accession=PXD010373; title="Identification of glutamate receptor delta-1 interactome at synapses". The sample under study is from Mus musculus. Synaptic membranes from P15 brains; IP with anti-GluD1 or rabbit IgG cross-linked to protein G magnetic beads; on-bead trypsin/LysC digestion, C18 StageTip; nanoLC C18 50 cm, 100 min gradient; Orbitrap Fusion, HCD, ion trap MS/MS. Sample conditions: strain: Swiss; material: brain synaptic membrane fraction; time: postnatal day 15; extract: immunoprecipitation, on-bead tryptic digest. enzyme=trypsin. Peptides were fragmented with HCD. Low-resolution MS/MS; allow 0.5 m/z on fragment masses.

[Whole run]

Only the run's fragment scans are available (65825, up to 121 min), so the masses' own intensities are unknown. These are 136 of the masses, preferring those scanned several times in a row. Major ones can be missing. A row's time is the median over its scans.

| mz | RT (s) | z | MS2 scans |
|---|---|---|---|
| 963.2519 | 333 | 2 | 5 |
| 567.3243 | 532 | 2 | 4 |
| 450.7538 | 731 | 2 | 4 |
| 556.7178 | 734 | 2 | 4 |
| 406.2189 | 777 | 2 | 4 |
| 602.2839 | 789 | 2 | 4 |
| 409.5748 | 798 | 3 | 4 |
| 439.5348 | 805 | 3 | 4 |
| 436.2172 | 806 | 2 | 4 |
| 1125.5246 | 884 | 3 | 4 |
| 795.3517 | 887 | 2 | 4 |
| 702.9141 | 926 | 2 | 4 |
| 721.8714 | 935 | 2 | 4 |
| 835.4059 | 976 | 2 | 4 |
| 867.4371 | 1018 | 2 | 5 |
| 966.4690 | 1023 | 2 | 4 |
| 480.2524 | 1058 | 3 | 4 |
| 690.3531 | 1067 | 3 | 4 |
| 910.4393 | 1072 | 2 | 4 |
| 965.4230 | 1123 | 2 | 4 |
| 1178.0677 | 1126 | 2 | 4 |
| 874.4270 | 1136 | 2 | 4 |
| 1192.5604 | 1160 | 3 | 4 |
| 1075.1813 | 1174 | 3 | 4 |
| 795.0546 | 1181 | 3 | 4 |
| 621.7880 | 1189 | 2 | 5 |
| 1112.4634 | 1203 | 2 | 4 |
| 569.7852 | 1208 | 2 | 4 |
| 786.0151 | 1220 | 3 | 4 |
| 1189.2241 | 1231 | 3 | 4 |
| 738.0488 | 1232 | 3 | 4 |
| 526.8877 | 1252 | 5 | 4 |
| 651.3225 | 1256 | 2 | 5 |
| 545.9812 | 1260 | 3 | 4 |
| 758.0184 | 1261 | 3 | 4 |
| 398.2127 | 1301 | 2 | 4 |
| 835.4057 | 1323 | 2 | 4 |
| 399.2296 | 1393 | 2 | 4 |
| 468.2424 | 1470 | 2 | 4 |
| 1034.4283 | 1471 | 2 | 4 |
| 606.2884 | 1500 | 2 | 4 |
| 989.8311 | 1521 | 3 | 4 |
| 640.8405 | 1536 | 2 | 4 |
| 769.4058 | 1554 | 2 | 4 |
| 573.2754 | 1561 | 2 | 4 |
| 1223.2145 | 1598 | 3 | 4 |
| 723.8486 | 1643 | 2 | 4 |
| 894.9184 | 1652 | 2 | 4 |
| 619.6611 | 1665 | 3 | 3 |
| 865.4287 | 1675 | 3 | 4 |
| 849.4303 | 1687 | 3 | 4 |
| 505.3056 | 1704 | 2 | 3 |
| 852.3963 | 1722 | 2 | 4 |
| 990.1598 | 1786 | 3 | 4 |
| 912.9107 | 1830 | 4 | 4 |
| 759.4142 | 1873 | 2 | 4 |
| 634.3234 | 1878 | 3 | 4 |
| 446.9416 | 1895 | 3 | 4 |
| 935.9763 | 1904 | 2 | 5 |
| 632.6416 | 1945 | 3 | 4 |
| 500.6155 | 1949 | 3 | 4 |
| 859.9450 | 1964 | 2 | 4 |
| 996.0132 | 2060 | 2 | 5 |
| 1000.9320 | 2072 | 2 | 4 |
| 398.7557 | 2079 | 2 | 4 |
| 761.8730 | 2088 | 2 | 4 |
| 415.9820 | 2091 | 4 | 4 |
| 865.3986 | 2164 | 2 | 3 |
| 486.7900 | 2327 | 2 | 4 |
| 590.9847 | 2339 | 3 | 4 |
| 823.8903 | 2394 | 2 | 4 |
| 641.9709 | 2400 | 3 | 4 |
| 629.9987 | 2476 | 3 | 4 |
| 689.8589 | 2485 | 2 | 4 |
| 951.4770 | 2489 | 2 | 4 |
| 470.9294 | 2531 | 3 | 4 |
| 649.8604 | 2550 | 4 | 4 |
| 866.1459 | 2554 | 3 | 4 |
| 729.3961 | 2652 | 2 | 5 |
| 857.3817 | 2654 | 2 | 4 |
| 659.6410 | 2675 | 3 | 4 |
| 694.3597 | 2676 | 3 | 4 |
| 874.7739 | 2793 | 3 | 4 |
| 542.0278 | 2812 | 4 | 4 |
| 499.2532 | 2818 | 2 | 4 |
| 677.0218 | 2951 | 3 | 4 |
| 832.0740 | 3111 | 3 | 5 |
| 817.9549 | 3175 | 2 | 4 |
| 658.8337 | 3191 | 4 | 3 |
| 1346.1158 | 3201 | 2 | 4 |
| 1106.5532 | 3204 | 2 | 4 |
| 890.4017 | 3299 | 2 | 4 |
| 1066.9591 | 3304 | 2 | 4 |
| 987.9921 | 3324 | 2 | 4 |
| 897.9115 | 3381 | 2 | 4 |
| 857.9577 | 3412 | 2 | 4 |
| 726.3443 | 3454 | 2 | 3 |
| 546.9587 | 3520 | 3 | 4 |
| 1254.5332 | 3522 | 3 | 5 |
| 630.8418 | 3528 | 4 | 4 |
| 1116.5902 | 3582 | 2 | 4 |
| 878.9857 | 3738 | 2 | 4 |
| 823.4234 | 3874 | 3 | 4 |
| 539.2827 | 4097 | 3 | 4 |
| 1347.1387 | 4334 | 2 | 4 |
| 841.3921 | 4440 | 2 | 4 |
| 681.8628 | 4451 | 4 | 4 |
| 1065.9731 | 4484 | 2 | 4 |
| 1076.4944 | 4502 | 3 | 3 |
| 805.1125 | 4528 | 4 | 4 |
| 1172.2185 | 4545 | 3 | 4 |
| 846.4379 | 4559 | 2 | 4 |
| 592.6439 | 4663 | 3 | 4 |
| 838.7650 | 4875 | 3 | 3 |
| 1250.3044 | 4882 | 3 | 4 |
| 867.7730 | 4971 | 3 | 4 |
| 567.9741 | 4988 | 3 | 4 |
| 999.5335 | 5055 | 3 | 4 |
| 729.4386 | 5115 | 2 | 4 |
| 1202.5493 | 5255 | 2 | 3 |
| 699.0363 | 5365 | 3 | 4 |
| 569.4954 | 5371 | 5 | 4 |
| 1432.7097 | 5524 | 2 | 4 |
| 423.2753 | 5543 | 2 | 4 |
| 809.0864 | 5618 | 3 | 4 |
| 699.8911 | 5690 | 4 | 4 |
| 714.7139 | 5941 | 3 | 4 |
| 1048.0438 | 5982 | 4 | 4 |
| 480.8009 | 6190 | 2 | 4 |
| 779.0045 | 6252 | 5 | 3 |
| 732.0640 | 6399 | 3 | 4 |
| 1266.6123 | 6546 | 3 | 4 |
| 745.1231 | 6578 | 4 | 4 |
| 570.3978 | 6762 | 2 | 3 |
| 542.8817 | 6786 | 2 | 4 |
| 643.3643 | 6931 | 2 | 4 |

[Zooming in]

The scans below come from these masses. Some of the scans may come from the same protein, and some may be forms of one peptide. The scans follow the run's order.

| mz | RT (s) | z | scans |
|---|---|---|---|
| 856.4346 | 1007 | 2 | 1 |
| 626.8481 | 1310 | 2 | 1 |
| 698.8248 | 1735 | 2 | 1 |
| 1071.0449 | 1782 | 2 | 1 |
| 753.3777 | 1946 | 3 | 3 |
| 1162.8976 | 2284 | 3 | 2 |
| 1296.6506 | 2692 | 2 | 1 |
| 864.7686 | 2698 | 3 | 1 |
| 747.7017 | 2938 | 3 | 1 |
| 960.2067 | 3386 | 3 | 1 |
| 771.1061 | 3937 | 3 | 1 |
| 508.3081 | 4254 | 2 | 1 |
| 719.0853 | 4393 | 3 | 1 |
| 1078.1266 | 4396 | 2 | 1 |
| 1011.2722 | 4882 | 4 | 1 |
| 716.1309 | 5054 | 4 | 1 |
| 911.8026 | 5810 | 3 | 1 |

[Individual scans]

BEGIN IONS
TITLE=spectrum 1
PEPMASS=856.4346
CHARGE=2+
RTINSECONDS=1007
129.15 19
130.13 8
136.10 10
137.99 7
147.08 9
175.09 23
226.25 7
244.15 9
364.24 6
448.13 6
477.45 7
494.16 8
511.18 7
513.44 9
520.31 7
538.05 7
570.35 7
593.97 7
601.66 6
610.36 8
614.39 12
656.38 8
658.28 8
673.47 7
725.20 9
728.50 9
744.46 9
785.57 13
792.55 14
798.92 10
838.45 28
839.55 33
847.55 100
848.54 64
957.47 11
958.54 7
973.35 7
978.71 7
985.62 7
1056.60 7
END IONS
Peak identities:
- 175.09: y1
- 957.47: y9
- 1056.60: y10
- 658.28: y12++
- 792.55: y14++
- 656.38: b5
- 494.16: y4-H2O
- 847.55: p-H2O++
- 136.10: imm(Y)
- 958.54: y9 13C
Assignment: QIREEVASTVSSSYR (very likely)

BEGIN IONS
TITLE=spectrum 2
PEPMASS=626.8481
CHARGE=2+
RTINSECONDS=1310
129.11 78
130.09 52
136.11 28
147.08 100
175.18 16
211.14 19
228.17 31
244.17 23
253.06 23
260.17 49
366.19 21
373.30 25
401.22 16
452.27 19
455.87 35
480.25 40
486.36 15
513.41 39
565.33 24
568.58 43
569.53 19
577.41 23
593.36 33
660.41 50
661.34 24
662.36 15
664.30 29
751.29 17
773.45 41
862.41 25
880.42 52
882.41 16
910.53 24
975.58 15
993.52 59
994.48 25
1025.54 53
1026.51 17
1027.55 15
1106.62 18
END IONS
Peak identities:
- 147.08: y1
- 260.17: y2
- 373.30: y3
- 660.41: y6
- 773.45: y7
- 910.53: y8
- 455.87: y8++
- 1025.54: y9
- 513.41: y9++
- 577.41: y10++
- 228.17: b2
- 480.25: b4
- 593.36: b5
- 664.30: b6
- 751.29: b7
- 880.42: b8
- 993.52: b9
- 1106.62: b10
- 129.11: y1-H2O
- 211.14: b2-NH3
- 862.41: b8-H2O
- 975.58: b9-H2O
- 452.27: a4
- 565.33: a5
- 661.34: y6 13C
- 994.48: b9 13C
- 1026.51: y9 13C
Assignment: VQDHIASELLK (near certain)

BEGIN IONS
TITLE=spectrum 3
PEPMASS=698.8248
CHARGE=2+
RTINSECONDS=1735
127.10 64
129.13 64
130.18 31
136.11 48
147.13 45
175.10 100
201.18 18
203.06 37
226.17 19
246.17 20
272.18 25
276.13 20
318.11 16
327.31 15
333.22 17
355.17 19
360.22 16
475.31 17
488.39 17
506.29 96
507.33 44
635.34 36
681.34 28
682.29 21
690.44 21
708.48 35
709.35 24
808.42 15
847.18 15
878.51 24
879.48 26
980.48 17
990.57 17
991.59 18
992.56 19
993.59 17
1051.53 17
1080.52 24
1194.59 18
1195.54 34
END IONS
Peak identities:
- 147.13: y1
- 246.17: y2
- 506.29: y4
- 708.48: y6
- 355.17: y6++
- 878.51: y8
- 992.56: y9
- 1194.59: y11
- 203.06: b2
- 318.11: b3
- 129.13: y1-H2O
- 175.10: a2
- 136.11: imm(Y)
- 507.33: y4 13C
Assignment: AMDSNGLSDPYVK (near certain)

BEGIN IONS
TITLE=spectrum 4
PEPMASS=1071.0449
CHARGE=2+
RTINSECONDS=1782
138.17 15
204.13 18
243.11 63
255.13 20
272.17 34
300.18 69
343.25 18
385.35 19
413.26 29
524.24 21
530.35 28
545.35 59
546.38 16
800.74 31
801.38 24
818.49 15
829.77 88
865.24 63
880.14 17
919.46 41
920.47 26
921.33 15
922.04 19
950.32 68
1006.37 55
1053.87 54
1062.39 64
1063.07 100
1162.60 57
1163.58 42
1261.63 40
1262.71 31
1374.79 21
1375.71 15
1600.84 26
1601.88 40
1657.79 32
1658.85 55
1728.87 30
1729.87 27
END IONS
Peak identities:
- 343.25: y3
- 545.35: y5
- 818.49: y8
- 919.46: y9
- 1162.60: y11
- 1261.63: y12
- 1374.79: y13
- 1600.84: y15
- 800.74: y15++
- 1657.79: y16
- 829.77: y16++
- 1728.87: y17
- 865.24: y17++
- 950.32: y19++
- 243.11: b2
- 300.18: b3
- 413.26: b4
- 255.13: y2-NH3
- 524.24: b6-NH3
- 385.35: a4
- 272.17: y2 or a3
- 1062.39: p-H2O++
- 546.38: y5 13C
- 920.47: y9 13C
- 1163.58: y11 13C
- 1262.71: y12 13C
- 1375.71: y13 13C
- 1729.87: y17 13C
Assignment: NQGLAGPELVKDTGTDTTAPR (near certain)

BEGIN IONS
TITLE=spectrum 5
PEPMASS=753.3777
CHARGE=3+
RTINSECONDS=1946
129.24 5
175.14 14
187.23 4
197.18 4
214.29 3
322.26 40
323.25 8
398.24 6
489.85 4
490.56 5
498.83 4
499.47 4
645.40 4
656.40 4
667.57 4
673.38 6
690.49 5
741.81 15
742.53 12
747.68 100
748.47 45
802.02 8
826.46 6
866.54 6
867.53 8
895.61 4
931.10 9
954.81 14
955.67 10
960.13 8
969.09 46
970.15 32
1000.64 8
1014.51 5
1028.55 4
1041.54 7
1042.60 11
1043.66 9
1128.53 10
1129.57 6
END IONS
Against scan 1, the neutral mass is about 546.26 Da heavier. Recurring here: scan 1's b5 and y1. Moved by the same mass, divided by the ion's charge: that scan's y12++ to 931.10 (y16++ here).
Peak identities:
- 175.14: y1
- 322.26: y2
- 802.02: y14++
- 931.10: y16++
- 398.24: b3
- 656.40: b5
- 826.46: b7
- 1014.51: b9
- 969.09: b17++
- 1042.60: b18++
- 867.53: y6-NH3
- 1041.54: y8-NH3
- 1128.53: y9-NH3
- 498.83: b9-H2O++
- 960.13: b17-H2O++
- 214.29: a2
- 747.68: p-H2O+++
- 1129.57: y9-NH3 13C
Assignment: QIREEVASTVSSSYRNEFR (very likely)

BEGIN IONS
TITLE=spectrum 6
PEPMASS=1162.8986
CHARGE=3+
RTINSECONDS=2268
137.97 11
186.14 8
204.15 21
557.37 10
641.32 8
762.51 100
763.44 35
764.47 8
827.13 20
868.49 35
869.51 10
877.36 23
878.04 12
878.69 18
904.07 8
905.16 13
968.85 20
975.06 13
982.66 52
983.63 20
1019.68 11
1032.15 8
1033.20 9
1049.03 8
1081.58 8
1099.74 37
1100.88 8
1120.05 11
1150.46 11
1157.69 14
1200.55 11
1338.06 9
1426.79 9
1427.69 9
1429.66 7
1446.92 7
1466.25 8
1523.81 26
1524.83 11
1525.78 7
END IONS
Peak identities:
- 204.15: y2
- 557.37: y7
- 1426.79: y15
- 1200.55: b11
- 827.13: b15++
- 877.36: b16++
- 186.14: y2-H2O
- 868.49: b16-H2O++
- 762.51: b14++ or y16++
- 982.66: y20++ or b18++
- 1523.81: y16 or b14
- 1427.69: y15 13C
Assignment: AGPAWMVTRTEGHEETPLPPAQSQTQEGGPAAGK (very likely)

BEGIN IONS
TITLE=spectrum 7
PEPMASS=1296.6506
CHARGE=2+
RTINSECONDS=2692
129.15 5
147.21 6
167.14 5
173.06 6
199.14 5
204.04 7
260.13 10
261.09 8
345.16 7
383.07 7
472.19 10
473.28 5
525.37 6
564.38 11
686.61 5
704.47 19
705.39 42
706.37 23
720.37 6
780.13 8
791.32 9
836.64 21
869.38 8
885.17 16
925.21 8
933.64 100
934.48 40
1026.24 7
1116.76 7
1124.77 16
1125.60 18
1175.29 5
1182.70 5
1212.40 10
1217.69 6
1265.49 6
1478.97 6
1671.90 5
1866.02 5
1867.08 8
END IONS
Peak identities:
- 564.38: y6
- 720.37: y8
- 791.32: y9
- 836.64: y18++
- 885.17: y19++
- 1866.02: y20
- 933.64: y20++
- 1124.77: y24++
- 1175.29: y25++
- 173.06: b2
- 345.16: b4
- 525.37: b6-H2O
Assignment: TAATPTPSPPPPGTTQDALAGVGSTGSR (very likely)

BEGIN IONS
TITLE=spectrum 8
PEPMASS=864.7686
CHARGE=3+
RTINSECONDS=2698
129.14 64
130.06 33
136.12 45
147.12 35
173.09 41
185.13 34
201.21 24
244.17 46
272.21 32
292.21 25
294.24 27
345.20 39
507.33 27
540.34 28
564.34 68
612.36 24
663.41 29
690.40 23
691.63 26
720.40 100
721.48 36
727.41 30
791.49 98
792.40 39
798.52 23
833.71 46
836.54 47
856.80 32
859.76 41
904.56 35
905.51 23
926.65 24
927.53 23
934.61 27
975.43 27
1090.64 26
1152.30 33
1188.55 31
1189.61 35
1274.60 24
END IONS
The same neutral mass as scan 7, in a different charge state and at about the same time. The peaks in common include scan 7's b2, b4, y6, y8, y9 and y18++.
Peak identities:
- 507.33: y5
- 564.34: y6
- 663.41: y7
- 720.40: y8
- 791.49: y9
- 904.56: y10
- 975.43: y11
- 1090.64: y12
- 836.54: y18++
- 173.09: b2
- 244.17: b3
- 345.20: b4
- 727.41: b8
- 612.36: a7
- 721.48: y8 13C
- 792.40: y9 13C
- 905.51: y10 13C
Assignment: TAATPTPSPPPPGTTQDALAGVGSTGSR (very likely)

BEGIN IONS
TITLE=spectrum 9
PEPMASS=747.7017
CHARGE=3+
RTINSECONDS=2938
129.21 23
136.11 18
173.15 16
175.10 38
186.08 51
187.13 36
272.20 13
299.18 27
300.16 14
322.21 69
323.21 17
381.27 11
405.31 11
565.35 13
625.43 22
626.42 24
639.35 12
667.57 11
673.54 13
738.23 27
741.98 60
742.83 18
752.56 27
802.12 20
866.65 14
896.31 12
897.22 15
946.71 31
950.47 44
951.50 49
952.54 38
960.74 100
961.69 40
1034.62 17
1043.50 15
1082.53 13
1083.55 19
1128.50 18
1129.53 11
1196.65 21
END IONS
Relative to scan 5, this peptide measures about 17.03 Da lighter. The peaks in common include that scan's y1, y2 and y14++. Shifted by that mass, divided by the ion's charge: that scan's b3 to 381.27, b5 to 639.35, b17++ to 960.74.
Peak identities:
- 175.10: y1
- 322.21: y2
- 565.35: y4
- 673.54: y11++
- 752.56: y13++
- 802.12: y14++
- 866.65: y15++
- 381.27: b3
- 639.35: b5
- 738.23: b6
- 405.31: b7++
- 960.74: b17++
- 1128.50: y9-NH3
- 951.50: b17-H2O++
- 896.31: b8 or b16++
- 741.98: p-H2O+++
- 136.11: imm(Y)
- 1129.53: y9-NH3 13C
Assignment: [-17.0265]-QIREEVASTVSSSYRNEFR (near certain)

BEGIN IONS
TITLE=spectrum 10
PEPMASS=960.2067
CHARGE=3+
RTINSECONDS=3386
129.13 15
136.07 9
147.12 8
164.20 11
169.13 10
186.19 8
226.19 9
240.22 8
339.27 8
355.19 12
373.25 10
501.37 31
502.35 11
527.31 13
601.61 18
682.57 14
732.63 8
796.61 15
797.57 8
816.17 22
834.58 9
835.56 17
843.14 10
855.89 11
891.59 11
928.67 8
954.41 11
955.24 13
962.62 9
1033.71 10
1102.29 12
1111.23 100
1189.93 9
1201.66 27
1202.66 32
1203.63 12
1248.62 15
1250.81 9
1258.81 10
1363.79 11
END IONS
Peak identities:
- 147.12: y1
- 501.37: y5
- 796.61: y8
- 1363.79: y13
- 816.17: y16++
- 855.89: y25+++
- 186.19: b2
- 1248.62: b12
- 928.67: b18++
- 1189.93: b23++
- 129.13: y1-H2O
- 169.13: b2-NH3
- 682.57: y13++ or y7-NH3
- 954.41: p-H2O+++
- 502.35: y5 13C
- 797.57: y8 13C
Assignment: GQEPLKDQGPVVPGLPKDQVPVVPGSLK (very likely)

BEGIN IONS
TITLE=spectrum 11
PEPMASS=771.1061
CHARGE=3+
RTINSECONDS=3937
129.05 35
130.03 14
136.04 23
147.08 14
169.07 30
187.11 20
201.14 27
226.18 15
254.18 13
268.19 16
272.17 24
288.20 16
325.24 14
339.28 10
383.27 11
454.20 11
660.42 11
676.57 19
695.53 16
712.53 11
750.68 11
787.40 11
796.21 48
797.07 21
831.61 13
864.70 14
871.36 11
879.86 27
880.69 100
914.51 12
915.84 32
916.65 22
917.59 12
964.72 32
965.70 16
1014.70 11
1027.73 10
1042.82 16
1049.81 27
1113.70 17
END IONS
Peak identities:
- 147.08: y1
- 187.11: y3++
- 660.42: y6
- 796.21: y14++
- 831.61: y15++
- 879.86: y16++
- 915.84: y17++
- 964.72: y18++
- 383.27: b4
- 129.05: y1-H2O
- 268.19: b3-H2O
- 201.14: a2
- 454.20: a5
Assignment: DLGPVAPAPIKVQDHIASELLK (very likely)

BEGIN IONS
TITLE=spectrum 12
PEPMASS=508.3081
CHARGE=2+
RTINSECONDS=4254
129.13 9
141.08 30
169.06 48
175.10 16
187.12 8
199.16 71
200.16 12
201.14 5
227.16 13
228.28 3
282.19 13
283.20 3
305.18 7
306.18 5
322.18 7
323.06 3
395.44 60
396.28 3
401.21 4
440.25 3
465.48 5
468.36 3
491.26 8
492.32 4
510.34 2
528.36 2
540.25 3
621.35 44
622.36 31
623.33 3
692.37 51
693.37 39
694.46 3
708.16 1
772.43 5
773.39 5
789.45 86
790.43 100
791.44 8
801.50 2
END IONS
Peak identities:
- 175.10: y1
- 322.18: y2
- 621.35: y4
- 692.37: y5
- 789.45: y6
- 395.44: y6++
- 227.16: b2
- 694.46: b6
- 305.18: y2-NH3
- 491.26: y3-NH3
- 772.43: y6-NH3
- 199.16: a2
Assignment: IIPAIWFR (near certain)

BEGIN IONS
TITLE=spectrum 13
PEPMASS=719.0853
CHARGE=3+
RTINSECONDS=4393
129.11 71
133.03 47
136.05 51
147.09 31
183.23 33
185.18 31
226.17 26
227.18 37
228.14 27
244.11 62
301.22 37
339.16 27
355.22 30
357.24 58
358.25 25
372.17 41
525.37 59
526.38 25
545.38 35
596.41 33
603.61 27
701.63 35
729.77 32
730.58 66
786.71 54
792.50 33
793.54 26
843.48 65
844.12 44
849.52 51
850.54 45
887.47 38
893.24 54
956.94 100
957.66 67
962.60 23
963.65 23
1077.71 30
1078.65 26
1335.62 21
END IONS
Peak identities:
- 147.09: y1
- 357.24: y3
- 525.37: y5
- 596.41: y6
- 792.50: y8
- 849.52: y9
- 962.60: y10
- 1077.71: y11
- 603.61: y12++
- 701.63: y14++
- 729.77: y15++
- 786.71: y16++
- 843.48: y17++
- 956.94: y20++
- 244.11: b2
- 301.22: b3
- 372.17: b4
- 129.11: y1-H2O
- 339.16: y3-H2O
- 226.17: b2-H2O
- 355.22: b4-NH3
- 526.38: y5 13C
Assignment: DQGAVLLGPVKDLGPVAPAPIK (near certain)

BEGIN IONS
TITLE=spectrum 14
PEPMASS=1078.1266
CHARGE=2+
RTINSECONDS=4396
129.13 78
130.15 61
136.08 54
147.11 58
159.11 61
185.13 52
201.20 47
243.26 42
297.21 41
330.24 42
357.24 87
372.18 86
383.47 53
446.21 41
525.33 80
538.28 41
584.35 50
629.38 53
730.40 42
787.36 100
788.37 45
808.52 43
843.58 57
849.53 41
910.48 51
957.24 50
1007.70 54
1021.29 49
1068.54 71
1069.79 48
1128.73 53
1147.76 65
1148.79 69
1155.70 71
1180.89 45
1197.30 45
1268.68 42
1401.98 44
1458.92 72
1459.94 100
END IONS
The same neutral mass as scan 13, in a different charge state and at about the same time. The peaks in common include scan 13's b4, y1, y3, y5 and y9.
Peak identities:
- 147.11: y1
- 357.24: y3
- 525.33: y5
- 849.53: y9
- 1401.98: y14
- 1458.92: y15
- 372.18: b4
- 584.35: b6
- 129.13: y1-H2O
Assignment: DQGAVLLGPVKDLGPVAPAPIK (very likely)

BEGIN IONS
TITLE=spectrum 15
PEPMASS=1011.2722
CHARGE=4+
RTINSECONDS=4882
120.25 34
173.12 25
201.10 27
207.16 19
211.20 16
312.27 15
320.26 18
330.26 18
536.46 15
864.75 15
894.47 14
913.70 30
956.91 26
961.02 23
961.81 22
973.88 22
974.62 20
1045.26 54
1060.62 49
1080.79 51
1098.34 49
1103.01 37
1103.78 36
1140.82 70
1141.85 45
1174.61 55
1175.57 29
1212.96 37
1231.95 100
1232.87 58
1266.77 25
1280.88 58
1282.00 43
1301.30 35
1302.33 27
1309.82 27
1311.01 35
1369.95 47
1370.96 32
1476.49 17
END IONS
Peak identities:
- 536.46: y4
- 864.75: y15++
- 1301.30: y25++
- 1369.95: y26++
- 913.70: y26+++
- 1476.49: y28++
- 1060.62: y30+++
- 1103.01: y31+++
- 1140.82: y32+++
- 1174.61: y33+++
- 1212.96: y34+++
- 1231.95: y35+++
- 1280.88: y36+++
- 1309.82: y37+++
- 201.10: b2
- 330.26: b3-H2O
- 173.12: a2
- 320.26: a3
- 120.25: imm(F)
Assignment: LSFGDTLQVQNVHGAFNALGGADRLTSNPLASHDYILK at M+2 (very likely)

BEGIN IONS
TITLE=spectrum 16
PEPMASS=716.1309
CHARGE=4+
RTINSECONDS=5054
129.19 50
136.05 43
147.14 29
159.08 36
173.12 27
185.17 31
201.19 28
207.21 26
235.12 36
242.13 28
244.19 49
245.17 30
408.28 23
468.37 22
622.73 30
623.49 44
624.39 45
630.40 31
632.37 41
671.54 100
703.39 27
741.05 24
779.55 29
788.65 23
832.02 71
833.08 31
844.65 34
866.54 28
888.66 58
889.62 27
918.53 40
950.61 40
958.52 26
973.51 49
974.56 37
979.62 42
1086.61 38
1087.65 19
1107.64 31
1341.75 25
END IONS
Peak identities:
- 173.12: y3++
- 632.37: y6
- 779.55: y7
- 866.54: y8
- 979.62: y9
- 1107.64: y10
- 1341.75: y12
- 671.54: y12++
- 832.02: y15++
- 888.66: y16++
- 630.40: b6
- 844.65: b8
- 973.51: b9
- 1086.61: b10
- 788.65: y14++ or y21+++
- 136.05: imm(Y)
- 974.56: b9 13C
- 1087.65: b10 13C
Assignment: KASVIMVDELLSAYPHQLSFSEAGLR (near certain)

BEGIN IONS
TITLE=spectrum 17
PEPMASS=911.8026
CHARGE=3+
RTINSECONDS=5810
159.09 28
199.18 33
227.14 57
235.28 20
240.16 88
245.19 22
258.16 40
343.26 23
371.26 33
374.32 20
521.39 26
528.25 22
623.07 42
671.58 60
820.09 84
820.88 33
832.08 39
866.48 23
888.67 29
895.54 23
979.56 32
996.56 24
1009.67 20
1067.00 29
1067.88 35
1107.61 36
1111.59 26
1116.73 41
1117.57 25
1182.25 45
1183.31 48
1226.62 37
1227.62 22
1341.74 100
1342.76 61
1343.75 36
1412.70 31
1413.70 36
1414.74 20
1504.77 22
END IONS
Against scan 16, this peptide measures about 128.11 Da lighter. Shared peaks include scan 16's y8, y9, y10, y12, y12++, y15++ and y16++.
Peak identities:
- 866.48: y8
- 979.56: y9
- 1107.61: y10
- 623.07: y11++
- 1341.74: y12
- 671.58: y12++
- 1504.77: y13
- 832.08: y15++
- 888.67: y16++
- 1009.67: y18++
- 1067.00: y19++
- 1116.73: y20++
- 1182.25: y21++
- 159.09: b2
- 258.16: b3
- 371.26: b4
- 528.25: y5-NH3
- 1226.62: y11-H2O
- 240.16: b3-H2O
- 343.26: a4
- 1342.76: y12 13C
Assignment: ASVIMVDELLSAYPHQLSFSEAGLR (near certain)

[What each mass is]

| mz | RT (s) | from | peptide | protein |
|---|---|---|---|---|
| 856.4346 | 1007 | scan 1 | QIREEVASTVSSSYR | Map6 |
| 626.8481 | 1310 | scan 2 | VQDHIASELLK | Map6 |
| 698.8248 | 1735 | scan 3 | AMDSNGLSDPYVK | Mctp1 |
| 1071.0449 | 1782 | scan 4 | NQGLAGPELVKDTGTDTTAPR | Map6 |
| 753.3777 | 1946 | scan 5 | QIREEVASTVSSSYRNEFR | Map6 |
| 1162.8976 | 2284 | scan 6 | AGPAWMVTRTEGHEETPLPPAQSQTQEGGPAAGK | Map6 |
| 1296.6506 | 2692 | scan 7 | TAATPTPSPPPPGTTQDALAGVGSTGSR | Mctp1 |
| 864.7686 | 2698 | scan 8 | TAATPTPSPPPPGTTQDALAGVGSTGSR | Mctp1 |
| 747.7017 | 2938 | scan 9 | [-17.0265]-QIREEVASTVSSSYRNEFR | Map6 |
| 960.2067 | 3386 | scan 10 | GQEPLKDQGPVVPGLPKDQVPVVPGSLK | Map6 |
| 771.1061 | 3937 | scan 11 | DLGPVAPAPIKVQDHIASELLK | Map6 |
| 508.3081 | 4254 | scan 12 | IIPAIWFR | Ergic1 |
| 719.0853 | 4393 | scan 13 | DQGAVLLGPVKDLGPVAPAPIK | Map6 |
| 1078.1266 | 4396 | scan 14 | DQGAVLLGPVKDLGPVAPAPIK | Map6 |
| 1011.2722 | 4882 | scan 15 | LSFGDTLQVQNVHGAFNALGGADRLTSNPLASHDYILK at M+2 | Ergic1 |
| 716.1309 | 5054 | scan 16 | KASVIMVDELLSAYPHQLSFSEAGLR | Slc24a3 |
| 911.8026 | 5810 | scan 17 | ASVIMVDELLSAYPHQLSFSEAGLR | Slc24a3 |

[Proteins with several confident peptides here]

- Scans 1, 2, 4, 5, 6, 9, 10, 11, 13 and 14: 8 peptides of Microtubule-associated protein 6 (Map6, Q7TSJ2). These scans cover residues 331-364, 417-435, 602-629, 641-673 and 762-782 of its 906 residues.
- Scans 3, 7 and 8: 2 peptides of Multiple C2 and transmembrane domain-containing protein 1 (Mctp1, E9PV86). These scans cover residues 49-76 and 436-448 of its 951 residues.
- Scans 12 and 15: 2 peptides of Endoplasmic reticulum-Golgi intermediate compartment protein 1 (Ergic1, Q9DC16). These scans cover residues 153-190 and 225-232 of its 290 residues.
- Scans 16 and 17: 2 peptides of Sodium/potassium/calcium exchanger 3 (Slc24a3, Q99PD7). These scans cover residues 305-330 of its 645 residues.